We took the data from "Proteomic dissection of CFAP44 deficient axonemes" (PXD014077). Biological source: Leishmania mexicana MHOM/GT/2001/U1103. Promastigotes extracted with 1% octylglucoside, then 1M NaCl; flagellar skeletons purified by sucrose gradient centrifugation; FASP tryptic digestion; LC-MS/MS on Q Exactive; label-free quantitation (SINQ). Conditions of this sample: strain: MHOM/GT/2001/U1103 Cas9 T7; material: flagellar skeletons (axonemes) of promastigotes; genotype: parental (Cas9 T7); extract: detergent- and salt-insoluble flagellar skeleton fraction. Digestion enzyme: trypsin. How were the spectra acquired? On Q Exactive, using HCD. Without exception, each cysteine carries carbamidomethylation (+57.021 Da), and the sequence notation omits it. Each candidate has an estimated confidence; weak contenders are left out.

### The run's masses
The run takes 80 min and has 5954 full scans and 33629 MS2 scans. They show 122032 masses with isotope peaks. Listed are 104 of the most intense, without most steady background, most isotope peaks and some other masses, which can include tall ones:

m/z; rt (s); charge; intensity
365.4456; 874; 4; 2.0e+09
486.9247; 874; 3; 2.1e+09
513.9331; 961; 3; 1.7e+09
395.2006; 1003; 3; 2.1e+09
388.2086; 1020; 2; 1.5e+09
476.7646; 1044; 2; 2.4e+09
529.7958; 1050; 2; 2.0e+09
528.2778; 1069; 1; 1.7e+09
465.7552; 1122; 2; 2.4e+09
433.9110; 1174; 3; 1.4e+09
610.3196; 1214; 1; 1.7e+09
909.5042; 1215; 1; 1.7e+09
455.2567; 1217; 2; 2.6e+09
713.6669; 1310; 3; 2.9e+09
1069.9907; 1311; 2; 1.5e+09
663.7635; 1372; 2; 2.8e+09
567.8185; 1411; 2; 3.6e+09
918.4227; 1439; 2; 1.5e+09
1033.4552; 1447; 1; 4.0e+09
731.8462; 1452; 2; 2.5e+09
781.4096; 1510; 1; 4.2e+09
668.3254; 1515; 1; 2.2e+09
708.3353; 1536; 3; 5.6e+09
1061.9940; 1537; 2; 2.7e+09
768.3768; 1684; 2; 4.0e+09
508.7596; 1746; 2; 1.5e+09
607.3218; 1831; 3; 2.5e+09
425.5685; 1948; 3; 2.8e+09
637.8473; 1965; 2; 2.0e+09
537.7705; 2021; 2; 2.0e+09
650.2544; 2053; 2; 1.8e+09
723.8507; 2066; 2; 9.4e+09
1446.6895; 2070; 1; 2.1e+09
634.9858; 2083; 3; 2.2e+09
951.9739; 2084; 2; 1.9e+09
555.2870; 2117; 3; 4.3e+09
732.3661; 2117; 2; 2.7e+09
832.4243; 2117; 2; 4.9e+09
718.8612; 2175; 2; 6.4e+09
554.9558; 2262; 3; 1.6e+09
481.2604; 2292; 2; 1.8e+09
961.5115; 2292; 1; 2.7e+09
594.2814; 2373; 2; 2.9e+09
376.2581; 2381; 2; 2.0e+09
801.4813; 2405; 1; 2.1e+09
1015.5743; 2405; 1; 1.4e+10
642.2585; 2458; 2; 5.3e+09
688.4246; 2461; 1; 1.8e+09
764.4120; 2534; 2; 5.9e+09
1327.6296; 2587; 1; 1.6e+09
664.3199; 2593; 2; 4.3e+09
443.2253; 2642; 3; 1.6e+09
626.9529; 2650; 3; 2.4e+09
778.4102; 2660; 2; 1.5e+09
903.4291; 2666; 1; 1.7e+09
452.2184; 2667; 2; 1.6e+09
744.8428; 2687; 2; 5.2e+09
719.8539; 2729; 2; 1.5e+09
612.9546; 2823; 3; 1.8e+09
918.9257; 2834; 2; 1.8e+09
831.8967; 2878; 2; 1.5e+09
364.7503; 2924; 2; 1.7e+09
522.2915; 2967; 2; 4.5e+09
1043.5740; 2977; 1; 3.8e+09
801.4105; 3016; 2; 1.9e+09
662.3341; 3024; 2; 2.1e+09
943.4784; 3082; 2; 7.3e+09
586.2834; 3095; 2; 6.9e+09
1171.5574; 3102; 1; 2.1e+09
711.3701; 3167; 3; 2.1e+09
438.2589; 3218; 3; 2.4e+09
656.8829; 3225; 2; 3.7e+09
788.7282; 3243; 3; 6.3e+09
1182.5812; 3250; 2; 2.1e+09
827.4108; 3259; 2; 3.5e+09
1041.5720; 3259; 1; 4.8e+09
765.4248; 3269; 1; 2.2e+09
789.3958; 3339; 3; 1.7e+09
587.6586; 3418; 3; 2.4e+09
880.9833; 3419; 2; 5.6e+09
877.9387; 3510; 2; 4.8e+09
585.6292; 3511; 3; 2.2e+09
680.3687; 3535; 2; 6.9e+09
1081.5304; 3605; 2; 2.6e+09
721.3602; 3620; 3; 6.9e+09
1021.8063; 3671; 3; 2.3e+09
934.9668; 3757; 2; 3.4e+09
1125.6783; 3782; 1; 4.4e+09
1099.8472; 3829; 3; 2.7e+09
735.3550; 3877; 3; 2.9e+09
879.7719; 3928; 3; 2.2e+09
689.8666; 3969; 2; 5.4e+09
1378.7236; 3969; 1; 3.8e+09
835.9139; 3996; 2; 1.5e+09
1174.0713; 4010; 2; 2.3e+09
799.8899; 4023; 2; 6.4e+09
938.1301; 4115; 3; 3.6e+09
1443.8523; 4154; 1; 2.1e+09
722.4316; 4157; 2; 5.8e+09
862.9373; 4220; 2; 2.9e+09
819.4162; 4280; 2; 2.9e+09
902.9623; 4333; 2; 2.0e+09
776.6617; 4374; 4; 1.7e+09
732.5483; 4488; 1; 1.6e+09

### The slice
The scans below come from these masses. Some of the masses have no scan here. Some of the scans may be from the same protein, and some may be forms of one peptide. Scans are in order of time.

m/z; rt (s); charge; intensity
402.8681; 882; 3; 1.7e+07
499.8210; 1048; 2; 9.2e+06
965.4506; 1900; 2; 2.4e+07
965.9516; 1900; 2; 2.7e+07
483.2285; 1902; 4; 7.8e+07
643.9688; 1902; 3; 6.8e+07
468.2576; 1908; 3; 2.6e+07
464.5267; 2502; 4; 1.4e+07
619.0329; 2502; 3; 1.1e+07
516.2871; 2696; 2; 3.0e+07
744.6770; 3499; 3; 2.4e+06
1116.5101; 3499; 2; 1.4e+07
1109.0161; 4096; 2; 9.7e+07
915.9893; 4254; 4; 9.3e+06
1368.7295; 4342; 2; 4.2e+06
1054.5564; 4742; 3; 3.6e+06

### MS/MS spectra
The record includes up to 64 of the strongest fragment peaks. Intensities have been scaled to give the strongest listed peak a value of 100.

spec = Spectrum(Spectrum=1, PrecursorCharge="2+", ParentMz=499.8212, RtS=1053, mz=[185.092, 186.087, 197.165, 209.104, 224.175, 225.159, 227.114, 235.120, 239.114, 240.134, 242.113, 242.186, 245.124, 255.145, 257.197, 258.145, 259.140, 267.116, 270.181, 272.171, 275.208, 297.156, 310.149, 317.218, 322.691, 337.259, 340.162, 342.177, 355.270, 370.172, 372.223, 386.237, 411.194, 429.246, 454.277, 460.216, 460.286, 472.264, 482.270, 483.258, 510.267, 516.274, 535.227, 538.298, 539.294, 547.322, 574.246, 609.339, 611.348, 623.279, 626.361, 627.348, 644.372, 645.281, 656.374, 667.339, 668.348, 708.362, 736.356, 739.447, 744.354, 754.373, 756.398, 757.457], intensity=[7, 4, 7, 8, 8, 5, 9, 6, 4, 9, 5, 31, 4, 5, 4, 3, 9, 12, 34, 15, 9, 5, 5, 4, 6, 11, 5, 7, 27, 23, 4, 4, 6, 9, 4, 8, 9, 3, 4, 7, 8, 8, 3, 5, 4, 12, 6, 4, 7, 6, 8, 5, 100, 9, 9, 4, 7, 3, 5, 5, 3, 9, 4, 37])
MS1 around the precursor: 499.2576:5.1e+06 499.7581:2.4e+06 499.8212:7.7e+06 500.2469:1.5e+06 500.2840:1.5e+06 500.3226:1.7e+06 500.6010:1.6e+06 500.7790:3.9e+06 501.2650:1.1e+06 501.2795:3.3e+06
Match: LKLPSGQKK (almost certain)
From: Putative 60S ribosomal protein L2 (LMXM_31_3900, E9B3G8)
Identified fragments: internal PS at 185.092; internal GQ at 186.087; b(2)-18 at 224.175; b(2)-17 at 225.159; internal PSG at 242.113; b(2) at 242.186; y(2)-18 at 257.197; b(5)^2+ at 270.181; y(2) at 275.208; y(6)^2+ at 322.691; b(3)-18 at 337.259; b(3) at 355.270; internal PSGQ at 370.172; y(3)-17 at 386.237; y(4) at 460.286; y(5) at 547.322; y(6)-18 at 626.361; y(6)-17 at 627.348; y(6) at 644.372; y(7)-18 at 739.447; y(7) at 757.457

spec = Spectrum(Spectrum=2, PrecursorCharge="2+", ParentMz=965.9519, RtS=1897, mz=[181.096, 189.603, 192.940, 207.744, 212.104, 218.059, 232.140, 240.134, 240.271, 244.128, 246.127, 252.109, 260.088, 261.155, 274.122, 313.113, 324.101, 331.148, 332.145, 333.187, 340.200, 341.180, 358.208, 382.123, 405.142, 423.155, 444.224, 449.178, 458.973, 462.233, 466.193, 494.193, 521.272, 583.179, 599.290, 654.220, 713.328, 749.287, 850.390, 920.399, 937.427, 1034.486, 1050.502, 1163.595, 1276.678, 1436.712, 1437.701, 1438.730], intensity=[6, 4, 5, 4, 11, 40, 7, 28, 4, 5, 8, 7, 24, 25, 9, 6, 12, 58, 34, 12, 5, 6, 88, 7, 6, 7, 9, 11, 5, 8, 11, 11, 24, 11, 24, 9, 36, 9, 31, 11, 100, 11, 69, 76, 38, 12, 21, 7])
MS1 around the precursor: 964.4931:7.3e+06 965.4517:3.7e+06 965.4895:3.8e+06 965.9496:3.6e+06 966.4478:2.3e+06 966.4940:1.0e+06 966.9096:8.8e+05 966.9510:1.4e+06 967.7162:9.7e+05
Match: ASGDYCIIISHNHETGR via the M+1 peak (almost certain)
From: Putative 60S ribosomal protein L2 (LMXM_31_3900, E9B3G8)
Identified fragments: y(2) at 232.140; internal CI-28 at 246.127; internal HN at 252.109; internal SGD at 260.088; internal CI at 274.122; b(4)-18 at 313.113; internal YC at 324.101; y(3) at 333.187; internal SGDY at 423.155; y(4)-18 at 444.224; y(4) at 462.233; a(5) at 466.193; b(5) at 494.193; y(5) at 599.290; b(6) at 654.220; y(6) at 713.328; b(7)-18 at 749.287; y(7) at 850.390; y(8)-17 at 920.399; y(8) at 937.427; y(9) at 1050.502; y(10) at 1163.595; y(11) at 1276.678; y(12) at 1436.712

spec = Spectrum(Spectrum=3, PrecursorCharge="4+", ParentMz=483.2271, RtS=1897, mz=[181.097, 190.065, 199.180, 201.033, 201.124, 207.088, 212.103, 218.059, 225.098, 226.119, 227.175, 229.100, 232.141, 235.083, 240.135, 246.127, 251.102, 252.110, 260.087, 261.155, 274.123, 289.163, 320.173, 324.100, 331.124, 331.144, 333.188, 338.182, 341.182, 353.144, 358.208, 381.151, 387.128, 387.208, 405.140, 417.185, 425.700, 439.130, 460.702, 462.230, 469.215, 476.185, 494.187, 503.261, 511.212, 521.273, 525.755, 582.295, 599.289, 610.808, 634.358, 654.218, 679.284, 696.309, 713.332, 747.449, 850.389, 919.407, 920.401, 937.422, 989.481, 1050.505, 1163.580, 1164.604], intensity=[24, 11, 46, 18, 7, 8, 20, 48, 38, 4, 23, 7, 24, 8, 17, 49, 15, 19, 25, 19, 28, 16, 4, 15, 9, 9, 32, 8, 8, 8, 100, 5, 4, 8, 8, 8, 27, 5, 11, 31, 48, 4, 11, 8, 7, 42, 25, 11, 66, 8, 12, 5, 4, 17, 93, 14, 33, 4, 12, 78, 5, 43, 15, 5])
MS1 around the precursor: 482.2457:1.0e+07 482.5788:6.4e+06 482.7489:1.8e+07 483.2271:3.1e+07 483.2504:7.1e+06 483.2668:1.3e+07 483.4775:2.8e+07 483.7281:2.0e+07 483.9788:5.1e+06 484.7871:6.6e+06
Match: ASGDYCIIISHNHETGR (almost certain)
From: Putative 60S ribosomal protein L2 (LMXM_31_3900, E9B3G8)
Identified fragments: internal II-28 at 199.180; internal IS at 201.124; internal SH-18 at 207.088; internal SH at 225.098; internal II at 227.175; y(2) at 232.141; internal CI-28 at 246.127; internal HN at 252.110; internal SGD at 260.087; internal CI at 274.123; internal ISH-18 at 320.173; internal YC at 324.100; b(4) at 331.124; y(3) at 333.188; internal ISH at 338.182; internal NHE at 381.151; internal CII at 387.208; y(7)-17^2+ at 417.185; y(7)^2+ at 425.700; internal DYC at 439.130; y(8)-17^2+ at 460.702; y(4) at 462.230; y(8)^2+ at 469.215; b(5) at 494.187; y(9)^2+ at 525.755; y(10)^2+ at 582.295; y(5) at 599.289; b(6) at 654.218; y(6)-17 at 696.309; y(6) at 713.332; y(7) at 850.389; y(8)-18 at 919.407; y(8)-17 at 920.401; y(8) at 937.422; y(9) at 1050.505; y(10) at 1163.580
Probably co-isolated: GCLIYPNK, 2+, precursor 482.75. Ions: b(2) at 218.059; y(2) at 261.155; b(3) at 331.144; y(3) at 358.208; y(4) at 521.273; y(5) at 634.358

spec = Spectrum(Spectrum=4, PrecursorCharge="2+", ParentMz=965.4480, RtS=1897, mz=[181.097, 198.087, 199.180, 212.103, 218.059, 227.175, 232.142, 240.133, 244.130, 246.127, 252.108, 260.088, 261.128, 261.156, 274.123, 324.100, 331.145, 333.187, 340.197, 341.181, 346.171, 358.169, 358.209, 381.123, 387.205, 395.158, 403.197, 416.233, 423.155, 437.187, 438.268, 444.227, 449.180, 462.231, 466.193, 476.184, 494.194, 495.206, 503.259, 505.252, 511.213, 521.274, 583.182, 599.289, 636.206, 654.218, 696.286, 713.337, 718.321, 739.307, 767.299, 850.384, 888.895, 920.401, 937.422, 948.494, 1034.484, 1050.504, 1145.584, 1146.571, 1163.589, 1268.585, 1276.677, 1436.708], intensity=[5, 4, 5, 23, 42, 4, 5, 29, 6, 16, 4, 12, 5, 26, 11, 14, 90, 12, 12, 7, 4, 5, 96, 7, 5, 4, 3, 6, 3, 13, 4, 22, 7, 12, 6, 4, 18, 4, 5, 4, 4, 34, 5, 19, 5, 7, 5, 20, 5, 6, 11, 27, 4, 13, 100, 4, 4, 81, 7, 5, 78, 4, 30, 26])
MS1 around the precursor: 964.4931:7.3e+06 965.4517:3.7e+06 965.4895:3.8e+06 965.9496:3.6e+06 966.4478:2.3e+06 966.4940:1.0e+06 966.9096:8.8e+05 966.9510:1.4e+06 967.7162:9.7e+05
Same neutral mass as scan 3, at another charge and at about the same time. Shared peaks include scan 3's y(3), y(4), y(5), y(6), y(7), y(8), y(9) and y(10).
Match: ASGDYCIIISHNHETGR (almost certain)
From: Putative 60S ribosomal protein L2 (LMXM_31_3900, E9B3G8)
Identified fragments: b(3)-18 at 198.087; internal II-28 at 199.180; internal II at 227.175; y(2) at 232.142; internal CI-28 at 246.127; internal HN at 252.108; internal SGD at 260.088; internal CI at 274.123; internal YC at 324.100; y(3) at 333.187; internal CII at 387.205; internal YCI at 437.187; y(4) at 462.231; a(5) at 466.193; b(5)-18 at 476.184; b(5) at 494.194; y(5) at 599.289; b(6)-18 at 636.206; b(6) at 654.218; y(6) at 713.337; a(7) at 739.307; b(7) at 767.299; y(7) at 850.384; y(8)-17 at 920.401; y(8) at 937.422; y(9) at 1050.504; y(10)-18 at 1145.584; y(10)-17 at 1146.571; y(10) at 1163.589; y(11) at 1276.677; y(12) at 1436.708

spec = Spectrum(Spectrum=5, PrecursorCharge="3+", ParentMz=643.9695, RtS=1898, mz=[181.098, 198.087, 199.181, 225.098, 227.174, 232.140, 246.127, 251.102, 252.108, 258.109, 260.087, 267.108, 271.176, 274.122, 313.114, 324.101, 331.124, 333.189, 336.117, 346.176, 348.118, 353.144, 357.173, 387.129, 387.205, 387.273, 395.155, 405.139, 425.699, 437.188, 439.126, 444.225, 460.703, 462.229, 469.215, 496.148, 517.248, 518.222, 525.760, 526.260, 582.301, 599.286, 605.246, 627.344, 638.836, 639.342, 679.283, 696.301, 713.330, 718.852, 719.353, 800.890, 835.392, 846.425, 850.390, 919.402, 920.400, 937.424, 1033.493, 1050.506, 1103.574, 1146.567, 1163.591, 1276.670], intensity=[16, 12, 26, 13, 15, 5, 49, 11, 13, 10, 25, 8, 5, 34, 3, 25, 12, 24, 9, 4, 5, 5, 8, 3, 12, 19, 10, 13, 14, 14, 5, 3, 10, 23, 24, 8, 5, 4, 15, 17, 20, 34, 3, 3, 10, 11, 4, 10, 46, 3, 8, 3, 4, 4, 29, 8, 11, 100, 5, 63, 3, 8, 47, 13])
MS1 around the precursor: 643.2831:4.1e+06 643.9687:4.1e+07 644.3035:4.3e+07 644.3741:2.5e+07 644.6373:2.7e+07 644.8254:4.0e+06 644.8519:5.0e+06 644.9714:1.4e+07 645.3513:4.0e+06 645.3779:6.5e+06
Same neutral mass as scan 4, at another charge and at about the same time. Recurring here: that scan's y(4), y(5), y(6), y(7), y(8), y(9), y(10) and y(11).
Match: ASGDYCIIISHNHETGR (almost certain)
From: Putative 60S ribosomal protein L2 (LMXM_31_3900, E9B3G8)
Identified fragments: b(3)-18 at 198.087; internal II-28 at 199.181; internal SH at 225.098; internal II at 227.174; y(2) at 232.140; internal CI-28 at 246.127; internal HN at 252.108; internal SGD at 260.087; internal HE at 267.108; internal CI at 274.122; b(4)-18 at 313.114; internal YC at 324.101; b(4) at 331.124; y(3) at 333.189; internal GDY at 336.117; y(6)^2+ at 357.173; internal CII at 387.205; y(7)^2+ at 425.699; internal YCI at 437.188; internal DYC at 439.126; y(4)-18 at 444.225; y(8)-17^2+ at 460.703; y(4) at 462.229; y(8)^2+ at 469.215; internal GDYC at 496.148; y(9)-17^2+ at 517.248; y(9)^2+ at 525.760; y(9)^2+ M+1 at 526.260; y(10)^2+ at 582.301; y(5) at 599.286; y(11)^2+ at 638.836; y(11)^2+ M+1 at 639.342; y(6)-17 at 696.301; y(6) at 713.330; y(12)^2+ at 718.852; y(7) at 850.390; y(8)-18 at 919.402; y(8)-17 at 920.400; y(8) at 937.424; y(9)-17 at 1033.493; y(9) at 1050.506; y(10)-17 at 1146.567; y(10) at 1163.591; y(11) at 1276.670

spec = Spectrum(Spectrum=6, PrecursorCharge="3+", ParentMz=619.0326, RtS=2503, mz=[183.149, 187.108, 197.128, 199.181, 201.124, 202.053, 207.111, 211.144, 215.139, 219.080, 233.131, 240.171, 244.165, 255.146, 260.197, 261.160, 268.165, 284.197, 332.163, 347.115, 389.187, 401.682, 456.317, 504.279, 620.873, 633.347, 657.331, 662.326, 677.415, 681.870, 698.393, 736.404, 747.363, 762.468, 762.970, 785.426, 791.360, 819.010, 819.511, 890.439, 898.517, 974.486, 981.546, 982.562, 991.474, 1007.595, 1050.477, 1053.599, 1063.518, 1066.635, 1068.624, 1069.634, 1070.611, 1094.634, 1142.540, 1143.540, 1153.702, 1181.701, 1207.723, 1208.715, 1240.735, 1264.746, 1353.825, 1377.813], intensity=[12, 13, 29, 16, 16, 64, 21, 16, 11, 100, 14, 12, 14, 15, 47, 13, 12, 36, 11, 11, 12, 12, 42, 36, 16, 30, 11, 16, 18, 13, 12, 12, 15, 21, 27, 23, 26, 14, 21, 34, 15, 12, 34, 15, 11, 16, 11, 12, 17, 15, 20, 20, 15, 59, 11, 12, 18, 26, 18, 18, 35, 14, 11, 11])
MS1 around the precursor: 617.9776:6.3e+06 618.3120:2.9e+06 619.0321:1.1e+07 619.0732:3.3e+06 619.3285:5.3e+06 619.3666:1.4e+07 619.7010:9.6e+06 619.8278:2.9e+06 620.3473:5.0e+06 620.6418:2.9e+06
Match: AM(ox)IGIISGGGRIEKPVLK (highly likely)
From: Putative 60S ribosomal protein L2 (LMXM_31_3900, E9B3G8)
Identified fragments: b(2) at 219.080; y(2) at 260.197; b(3)-64 at 268.165; y(5)-17^2+ at 284.197; b(3) at 332.163; b(4) at 389.187; y(4) at 456.317; y(12)^2+ at 620.873; y(13)^2+ at 677.415; y(15)^2+ at 762.468; y(15)^2+ M+1 at 762.970; y(16)^2+ at 819.010; y(16)^2+ M+1 at 819.511; y(11) at 1153.702; y(12) at 1240.735; y(13) at 1353.825

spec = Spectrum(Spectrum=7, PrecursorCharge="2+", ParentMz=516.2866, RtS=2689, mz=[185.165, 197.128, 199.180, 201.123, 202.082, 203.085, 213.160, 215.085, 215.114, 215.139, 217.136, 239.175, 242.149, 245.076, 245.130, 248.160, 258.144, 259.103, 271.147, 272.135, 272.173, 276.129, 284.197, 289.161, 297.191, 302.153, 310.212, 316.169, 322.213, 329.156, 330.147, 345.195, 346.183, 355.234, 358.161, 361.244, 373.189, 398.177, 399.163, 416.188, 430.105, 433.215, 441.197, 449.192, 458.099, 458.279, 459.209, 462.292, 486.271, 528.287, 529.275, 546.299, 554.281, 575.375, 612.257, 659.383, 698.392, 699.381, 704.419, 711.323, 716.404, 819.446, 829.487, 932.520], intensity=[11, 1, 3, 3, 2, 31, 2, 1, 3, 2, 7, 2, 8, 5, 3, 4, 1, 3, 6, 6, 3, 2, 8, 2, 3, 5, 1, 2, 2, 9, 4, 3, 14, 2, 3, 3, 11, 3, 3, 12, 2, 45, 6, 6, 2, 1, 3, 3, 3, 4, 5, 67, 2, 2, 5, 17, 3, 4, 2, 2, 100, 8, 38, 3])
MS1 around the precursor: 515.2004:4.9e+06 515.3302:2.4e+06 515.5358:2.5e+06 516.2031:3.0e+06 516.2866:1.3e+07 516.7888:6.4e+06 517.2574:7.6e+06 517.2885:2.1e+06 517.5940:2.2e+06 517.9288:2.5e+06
Match: AMIGIISGGGR (almost certain)
From: Putative 60S ribosomal protein L2 (LMXM_31_3900, E9B3G8)
Identified fragments: internal IS at 201.123; internal SGG at 202.082; b(2) at 203.085; y(2)-17 at 215.114; internal MI-28 at 217.136; internal MI at 245.130; internal ISG at 258.144; internal SGGG at 259.103; y(3)-17 at 272.135; internal IGI at 284.197; y(3) at 289.161; internal MIG at 302.153; b(3) at 316.169; y(4)-17 at 329.156; a(4) at 345.195; y(4) at 346.183; b(4) at 373.189; y(5)-17 at 416.188; y(5) at 433.215; a(5) at 458.279; b(5) at 486.271; y(6)-18 at 528.287; y(6)-17 at 529.275; y(6) at 546.299; y(7) at 659.383; y(8)-18 at 698.392; y(8)-17 at 699.381; y(8) at 716.404; y(9) at 829.487
Probably co-isolated: VLDELTLTK, 2+, precursor 516.30. Ions: b(2) at 213.160; y(2) at 248.160; y(3) at 361.244; y(4) at 462.292; y(5) at 575.375; y(6) at 704.419; y(7) at 819.446

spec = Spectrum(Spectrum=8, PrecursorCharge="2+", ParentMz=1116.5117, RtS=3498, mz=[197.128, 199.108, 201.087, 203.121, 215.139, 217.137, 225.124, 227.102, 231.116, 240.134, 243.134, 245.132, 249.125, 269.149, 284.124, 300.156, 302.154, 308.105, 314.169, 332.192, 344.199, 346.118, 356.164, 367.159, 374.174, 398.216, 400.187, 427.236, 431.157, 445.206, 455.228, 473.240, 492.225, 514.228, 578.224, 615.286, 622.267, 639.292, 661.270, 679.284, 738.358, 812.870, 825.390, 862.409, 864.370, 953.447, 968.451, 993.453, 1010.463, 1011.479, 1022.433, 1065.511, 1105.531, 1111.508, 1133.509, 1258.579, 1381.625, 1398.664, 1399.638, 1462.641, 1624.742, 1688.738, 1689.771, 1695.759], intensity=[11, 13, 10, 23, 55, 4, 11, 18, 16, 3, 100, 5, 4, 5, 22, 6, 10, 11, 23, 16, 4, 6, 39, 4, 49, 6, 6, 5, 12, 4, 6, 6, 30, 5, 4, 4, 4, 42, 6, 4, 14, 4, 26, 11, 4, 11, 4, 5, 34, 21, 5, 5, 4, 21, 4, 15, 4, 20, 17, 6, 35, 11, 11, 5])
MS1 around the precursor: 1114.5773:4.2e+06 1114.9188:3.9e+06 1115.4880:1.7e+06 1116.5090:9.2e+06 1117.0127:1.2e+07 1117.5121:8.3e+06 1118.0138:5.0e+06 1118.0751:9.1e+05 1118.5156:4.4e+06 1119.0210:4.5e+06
Match: ELMVAPEGM(ox)FTGQSVFCGQK (almost certain)
From: Putative 60S ribosomal protein L2 (LMXM_31_3900, E9B3G8)
Identified fragments: internal PE-28 at 199.108; internal MV-28 at 203.121; a(2) at 215.139; internal LM-28 at 217.137; b(2)-18 at 225.124; internal PE at 227.102; internal MV at 231.116; b(2) at 243.134; internal LM at 245.132; internal PEG at 284.124; internal MVA at 302.154; internal FC at 308.105; y(3) at 332.192; internal LMV at 344.199; internal CGQ at 346.118; b(3)-18 at 356.164; b(3) at 374.174; internal PEGM(ox) at 431.157; b(4)-18 at 455.228; b(4) at 473.240; y(4) at 492.225; internal PEGM(ox)F at 578.224; y(5)-17 at 622.267; y(5) at 639.292; y(6) at 738.358; y(7) at 825.390; y(8) at 953.447; y(9)-17 at 993.453; y(9) at 1010.463; y(10) at 1111.508; y(11) at 1258.579; y(13) at 1462.641; y(15)-64 at 1624.742; y(15) at 1688.738

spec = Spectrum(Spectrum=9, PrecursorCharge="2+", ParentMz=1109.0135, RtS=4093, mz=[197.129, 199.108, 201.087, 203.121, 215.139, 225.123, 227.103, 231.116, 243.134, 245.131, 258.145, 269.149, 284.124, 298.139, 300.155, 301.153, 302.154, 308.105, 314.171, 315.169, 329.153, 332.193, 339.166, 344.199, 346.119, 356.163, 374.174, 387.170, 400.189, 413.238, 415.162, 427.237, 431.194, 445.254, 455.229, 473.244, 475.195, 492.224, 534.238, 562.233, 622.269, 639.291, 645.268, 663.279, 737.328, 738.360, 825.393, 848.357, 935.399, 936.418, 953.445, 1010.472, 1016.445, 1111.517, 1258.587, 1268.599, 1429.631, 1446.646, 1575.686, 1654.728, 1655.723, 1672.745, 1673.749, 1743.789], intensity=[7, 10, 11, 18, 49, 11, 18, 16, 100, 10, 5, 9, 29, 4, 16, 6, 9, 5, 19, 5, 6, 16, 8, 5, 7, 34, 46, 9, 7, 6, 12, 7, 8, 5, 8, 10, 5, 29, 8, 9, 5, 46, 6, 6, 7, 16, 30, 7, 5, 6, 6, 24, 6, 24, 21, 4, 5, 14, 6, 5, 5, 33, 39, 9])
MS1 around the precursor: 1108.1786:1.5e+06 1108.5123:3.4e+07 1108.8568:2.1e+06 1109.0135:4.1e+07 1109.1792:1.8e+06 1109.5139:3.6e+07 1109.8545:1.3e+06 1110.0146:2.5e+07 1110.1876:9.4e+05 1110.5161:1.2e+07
Match: ELMVAPEGMFTGQSVFCGQK via the M+1 peak (almost certain)
From: Putative 60S ribosomal protein L2 (LMXM_31_3900, E9B3G8)
Identified fragments: internal PE-28 at 199.108; internal MV-28 at 203.121; a(2) at 215.139; b(2)-18 at 225.123; internal PE at 227.103; internal MV at 231.116; b(2) at 243.134; internal LM at 245.131; y(2)-17 at 258.145; internal PEG at 284.124; internal APE at 298.139; internal MVA at 302.154; internal FC at 308.105; y(3)-17 at 315.169; y(3) at 332.193; internal LMV at 344.199; internal CGQ at 346.119; b(3)-18 at 356.163; b(3) at 374.174; internal PEGM at 415.162; b(4)-18 at 455.229; b(4) at 473.244; y(4)-17 at 475.195; y(4) at 492.224; internal PEGMF at 562.233; y(5)-17 at 622.269; y(5) at 639.291; internal PEGMFT at 663.279; y(6) at 738.360; y(7) at 825.393; y(8)-17 at 936.418; y(8) at 953.445; y(9) at 1010.472; y(10) at 1111.517; y(11) at 1258.587; y(13)-17 at 1429.631; y(13) at 1446.646; y(14) at 1575.686; y(15)-18 at 1654.728; y(15)-17 at 1655.723; y(15) at 1672.745; y(15) M+1 at 1673.749; y(16) at 1743.789

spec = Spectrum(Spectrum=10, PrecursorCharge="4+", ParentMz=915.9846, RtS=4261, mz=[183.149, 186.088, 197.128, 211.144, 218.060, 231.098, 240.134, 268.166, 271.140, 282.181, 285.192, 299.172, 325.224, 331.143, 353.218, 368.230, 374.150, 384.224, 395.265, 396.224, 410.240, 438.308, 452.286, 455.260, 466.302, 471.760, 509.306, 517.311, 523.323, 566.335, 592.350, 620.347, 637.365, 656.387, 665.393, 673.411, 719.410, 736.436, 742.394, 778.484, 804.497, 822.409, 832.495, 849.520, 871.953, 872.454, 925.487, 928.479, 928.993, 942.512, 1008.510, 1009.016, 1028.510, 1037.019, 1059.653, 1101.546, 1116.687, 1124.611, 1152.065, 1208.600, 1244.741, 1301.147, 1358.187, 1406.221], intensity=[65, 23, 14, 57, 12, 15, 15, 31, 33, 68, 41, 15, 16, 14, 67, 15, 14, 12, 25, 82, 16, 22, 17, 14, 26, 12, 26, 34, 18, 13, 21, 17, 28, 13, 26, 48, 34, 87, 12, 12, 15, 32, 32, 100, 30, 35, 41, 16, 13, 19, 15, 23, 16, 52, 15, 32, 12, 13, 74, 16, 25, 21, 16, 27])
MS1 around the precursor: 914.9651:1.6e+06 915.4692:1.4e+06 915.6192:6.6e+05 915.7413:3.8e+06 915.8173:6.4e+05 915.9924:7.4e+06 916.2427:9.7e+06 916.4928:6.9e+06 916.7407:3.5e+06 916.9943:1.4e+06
Match: APLAIGNVLPLGQITEGCIVCNVEAKPGDRGTLAR via the M+1 peak (highly likely)
From: Putative 60S ribosomal protein L2 (LMXM_31_3900, E9B3G8)
Identified fragments: internal PL-28 at 183.149; internal GQ at 186.088; internal PL at 211.144; internal GC at 218.060; internal TE at 231.098; internal PLG at 268.166; internal GNV at 271.140; b(3) at 282.181; internal LGQ at 299.172; a(4) at 325.224; internal GCI at 331.143; b(4) at 353.218; internal VCN at 374.150; internal IGNV at 384.224; internal PLAI at 395.265; internal PLGQ at 396.224; a(5) at 438.308; internal PLAIG at 452.286; b(5) at 466.302; y(9)^2+ at 471.760; internal PLGQI at 509.306; y(5) at 517.311; b(6) at 523.323; b(7)-17 at 620.347; b(7) at 637.365; y(6)-17 at 656.387; y(6) at 673.411; b(8)-17 at 719.410; b(8) at 736.436; y(14)^2+ at 742.394; y(15)^2+ at 822.409; b(9)-17 at 832.495; b(9) at 849.520; y(16)^2+ at 871.953; y(16)^2+ M+1 at 872.454; y(9)-17 at 925.487; y(9) at 942.512; y(18)^2+ at 1008.510; y(18)^2+ M+1 at 1009.016; y(19)-17^2+ at 1028.510; y(19)^2+ at 1037.019; b(11) at 1059.653; y(20)^2+ at 1101.546; b(12) at 1116.687; y(11)-17 at 1124.611; y(21)^2+ at 1152.065; y(22)^2+ at 1208.600; b(13) at 1244.741; y(24)^2+ at 1301.147; y(26)^2+ at 1406.221

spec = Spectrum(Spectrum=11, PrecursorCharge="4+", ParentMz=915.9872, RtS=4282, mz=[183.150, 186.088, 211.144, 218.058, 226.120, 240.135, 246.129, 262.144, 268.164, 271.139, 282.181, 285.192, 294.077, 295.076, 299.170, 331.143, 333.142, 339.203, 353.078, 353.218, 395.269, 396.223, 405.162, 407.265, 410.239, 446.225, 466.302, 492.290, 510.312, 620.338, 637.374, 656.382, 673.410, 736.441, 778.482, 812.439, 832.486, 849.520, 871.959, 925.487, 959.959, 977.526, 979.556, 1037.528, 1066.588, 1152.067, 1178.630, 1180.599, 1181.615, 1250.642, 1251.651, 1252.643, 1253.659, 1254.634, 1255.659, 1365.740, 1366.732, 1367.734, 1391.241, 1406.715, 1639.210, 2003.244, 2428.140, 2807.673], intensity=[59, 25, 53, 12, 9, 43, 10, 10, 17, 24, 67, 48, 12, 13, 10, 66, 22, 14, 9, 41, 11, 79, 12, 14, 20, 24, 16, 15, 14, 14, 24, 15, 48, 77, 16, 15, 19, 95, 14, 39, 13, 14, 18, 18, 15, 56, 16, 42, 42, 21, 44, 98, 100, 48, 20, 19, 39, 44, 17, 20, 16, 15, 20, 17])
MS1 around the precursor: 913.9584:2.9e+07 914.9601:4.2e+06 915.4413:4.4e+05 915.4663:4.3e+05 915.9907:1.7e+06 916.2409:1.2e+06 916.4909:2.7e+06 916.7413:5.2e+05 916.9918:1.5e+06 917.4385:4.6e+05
Match: APLAIGNVLPLGQ(deam)ITEGCIVCNVEAKPGDRGTLAR (about even) or APLAIGNVLPLGQITEGCIVCNVEAKPGDRGTLAR via the M+1 peak (less likely)
The extra dalton could be deamidation or an isotope peak.
From: Putative 60S ribosomal protein L2 (LMXM_31_3900, E9B3G8)
Identified fragments, assuming the first: internal PLG at 268.164; internal GNV at 271.139; b(3) at 282.181; internal GCI at 331.143; b(4) at 353.218; internal PLAI at 395.269; b(5) at 466.302; b(7)-17 at 620.338; b(7) at 637.374; y(6)-17 at 656.382; y(6) at 673.410; b(8) at 736.441; b(9)-17 at 832.486; b(9) at 849.520; y(16)^2+ at 871.959; y(9)-17 at 925.487; y(21)^2+ at 1152.067; y(12)-17 at 1253.659; y(26)^2+ at 1406.715

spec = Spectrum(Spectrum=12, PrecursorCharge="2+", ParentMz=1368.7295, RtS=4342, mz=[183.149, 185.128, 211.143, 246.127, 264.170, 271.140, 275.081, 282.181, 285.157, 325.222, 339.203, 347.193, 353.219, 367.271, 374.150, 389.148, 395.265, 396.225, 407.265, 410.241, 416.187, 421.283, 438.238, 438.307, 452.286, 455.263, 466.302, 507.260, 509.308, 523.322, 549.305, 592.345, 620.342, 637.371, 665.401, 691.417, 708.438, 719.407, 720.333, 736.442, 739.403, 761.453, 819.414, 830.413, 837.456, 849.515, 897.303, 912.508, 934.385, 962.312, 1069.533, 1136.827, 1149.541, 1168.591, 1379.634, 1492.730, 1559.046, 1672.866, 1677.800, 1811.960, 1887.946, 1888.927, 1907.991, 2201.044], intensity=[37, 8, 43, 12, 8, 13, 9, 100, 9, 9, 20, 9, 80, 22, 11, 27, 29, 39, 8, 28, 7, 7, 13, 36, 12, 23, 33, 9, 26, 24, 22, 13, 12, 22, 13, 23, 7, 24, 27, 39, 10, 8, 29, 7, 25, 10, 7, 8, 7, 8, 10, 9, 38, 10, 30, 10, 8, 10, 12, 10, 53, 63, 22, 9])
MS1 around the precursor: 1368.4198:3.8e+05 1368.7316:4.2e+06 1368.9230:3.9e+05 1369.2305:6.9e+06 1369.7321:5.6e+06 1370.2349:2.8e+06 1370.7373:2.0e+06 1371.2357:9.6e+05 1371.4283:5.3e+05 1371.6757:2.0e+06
Match: APLAIGNVLPLGQITEGCIVCNVEAK (almost certain)
From: Putative 60S ribosomal protein L2 (LMXM_31_3900, E9B3G8)
Identified fragments: internal PL-28 at 183.149; internal LA at 185.128; internal PL at 211.143; b(3)-18 at 264.170; internal GNV at 271.140; internal CN at 275.081; b(3) at 282.181; internal IGN at 285.157; a(4) at 325.222; y(3) at 347.193; b(4) at 353.219; internal VCN at 374.150; internal PLAI at 395.265; internal PLGQ at 396.225; a(5) at 438.307; internal PLAIG at 452.286; b(5) at 466.302; internal PLGQI at 509.308; b(6) at 523.322; b(7)-17 at 620.342; b(7) at 637.371; a(8) at 708.438; b(8)-17 at 719.407; y(6) at 720.333; b(8) at 736.442; y(7) at 819.414; b(9) at 849.515; y(10) at 1149.541; y(12) at 1379.634; y(13) at 1492.730; y(15) at 1677.800; y(17) at 1887.946

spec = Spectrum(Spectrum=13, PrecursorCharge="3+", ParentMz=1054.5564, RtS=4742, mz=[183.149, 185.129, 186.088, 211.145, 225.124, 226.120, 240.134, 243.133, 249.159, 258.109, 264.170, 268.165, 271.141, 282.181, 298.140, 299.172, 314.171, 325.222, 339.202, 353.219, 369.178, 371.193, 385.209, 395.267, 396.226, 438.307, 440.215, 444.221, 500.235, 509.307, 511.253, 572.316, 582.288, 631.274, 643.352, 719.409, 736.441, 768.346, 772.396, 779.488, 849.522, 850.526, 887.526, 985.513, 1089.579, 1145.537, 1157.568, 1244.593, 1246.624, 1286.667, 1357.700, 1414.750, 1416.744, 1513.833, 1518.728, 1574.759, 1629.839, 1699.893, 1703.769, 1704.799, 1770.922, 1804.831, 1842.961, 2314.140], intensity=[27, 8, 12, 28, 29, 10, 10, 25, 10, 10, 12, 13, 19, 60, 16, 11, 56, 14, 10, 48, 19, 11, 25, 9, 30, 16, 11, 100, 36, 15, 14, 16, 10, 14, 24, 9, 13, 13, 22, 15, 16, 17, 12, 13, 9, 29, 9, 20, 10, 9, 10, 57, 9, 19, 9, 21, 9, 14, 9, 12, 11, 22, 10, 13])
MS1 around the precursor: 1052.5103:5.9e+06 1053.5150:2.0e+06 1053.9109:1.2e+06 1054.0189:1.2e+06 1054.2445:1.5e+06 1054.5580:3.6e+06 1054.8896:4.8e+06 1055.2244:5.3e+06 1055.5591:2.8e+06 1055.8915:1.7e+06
Relative to scan 12, this peptide measures about 425.20 Da heavier. The peaks in common include that scan's b(3), b(4), b(8) and b(9). Shifted by that mass: scan 12's y(3) to 772.396 (y(7) here), y(6) to 1145.537 (y(10) here), y(7) to 1244.593 (y(11) here), y(10) to 1574.759 (y(14) here), y(12) to 1804.831 (y(16) here).
Match: APLAIGNVLPLGQITEGCIVCNVEAKPGDR (almost certain)
From: Putative 60S ribosomal protein L2 (LMXM_31_3900, E9B3G8)
Identified fragments: b(3)-18 at 264.170; internal PLG at 268.165; internal GNV at 271.141; b(3) at 282.181; internal LGQ at 299.172; a(4) at 325.222; b(4) at 353.219; internal PLAI at 395.267; internal PLGQ at 396.226; y(4) at 444.221; internal PLGQI at 509.307; y(5) at 572.316; y(6) at 643.352; b(8)-17 at 719.409; b(8) at 736.441; y(7) at 772.396; b(9) at 849.522; b(9) M+1 at 850.526; y(9) at 985.513; y(10) at 1145.537; y(11) at 1244.593; y(12) at 1357.700; y(14) at 1574.759; y(15) at 1703.769; y(16) at 1804.831

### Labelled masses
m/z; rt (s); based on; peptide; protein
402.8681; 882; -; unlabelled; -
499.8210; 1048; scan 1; LKLPSGQKK; Putative 60S ribosomal protein L2 (E9B3G8)
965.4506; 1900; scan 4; ASGDYCIIISHNHETGR; Putative 60S ribosomal protein L2 (E9B3G8)
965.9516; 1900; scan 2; ASGDYCIIISHNHETGR via the M+1 peak; Putative 60S ribosomal protein L2 (E9B3G8)
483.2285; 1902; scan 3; ASGDYCIIISHNHETGR; Putative 60S ribosomal protein L2 (E9B3G8)
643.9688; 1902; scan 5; ASGDYCIIISHNHETGR; Putative 60S ribosomal protein L2 (E9B3G8)
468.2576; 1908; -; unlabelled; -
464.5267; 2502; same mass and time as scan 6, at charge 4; AM(ox)IGIISGGGRIEKPVLK; Putative 60S ribosomal protein L2 (E9B3G8)
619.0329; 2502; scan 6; AM(ox)IGIISGGGRIEKPVLK; Putative 60S ribosomal protein L2 (E9B3G8)
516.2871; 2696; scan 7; AMIGIISGGGR; Putative 60S ribosomal protein L2 (E9B3G8)
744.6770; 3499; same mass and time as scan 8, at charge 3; ELMVAPEGM(ox)FTGQSVFCGQK; Putative 60S ribosomal protein L2 (E9B3G8)
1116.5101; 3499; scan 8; ELMVAPEGM(ox)FTGQSVFCGQK; Putative 60S ribosomal protein L2 (E9B3G8)
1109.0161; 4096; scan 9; ELMVAPEGMFTGQSVFCGQK via the M+1 peak; Putative 60S ribosomal protein L2 (E9B3G8)
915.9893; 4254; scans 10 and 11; APLAIGNVLPLGQITEGCIVCNVEAKPGDRGTLAR via the M+1 peak; Putative 60S ribosomal protein L2 (E9B3G8)
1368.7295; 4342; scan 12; APLAIGNVLPLGQITEGCIVCNVEAK; Putative 60S ribosomal protein L2 (E9B3G8)
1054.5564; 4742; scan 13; APLAIGNVLPLGQITEGCIVCNVEAKPGDR; Putative 60S ribosomal protein L2 (E9B3G8)

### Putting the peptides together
- Scans 1, 2, 3, 4, 5, 6, 7, 8, 9, 10, 11, 12 and 13: 8 peptides of Putative 60S ribosomal protein L2 (LMXM_31_3900, E9B3G8). These scans cover residues 74-145, 148-156 and 164-181 of its 260 residues.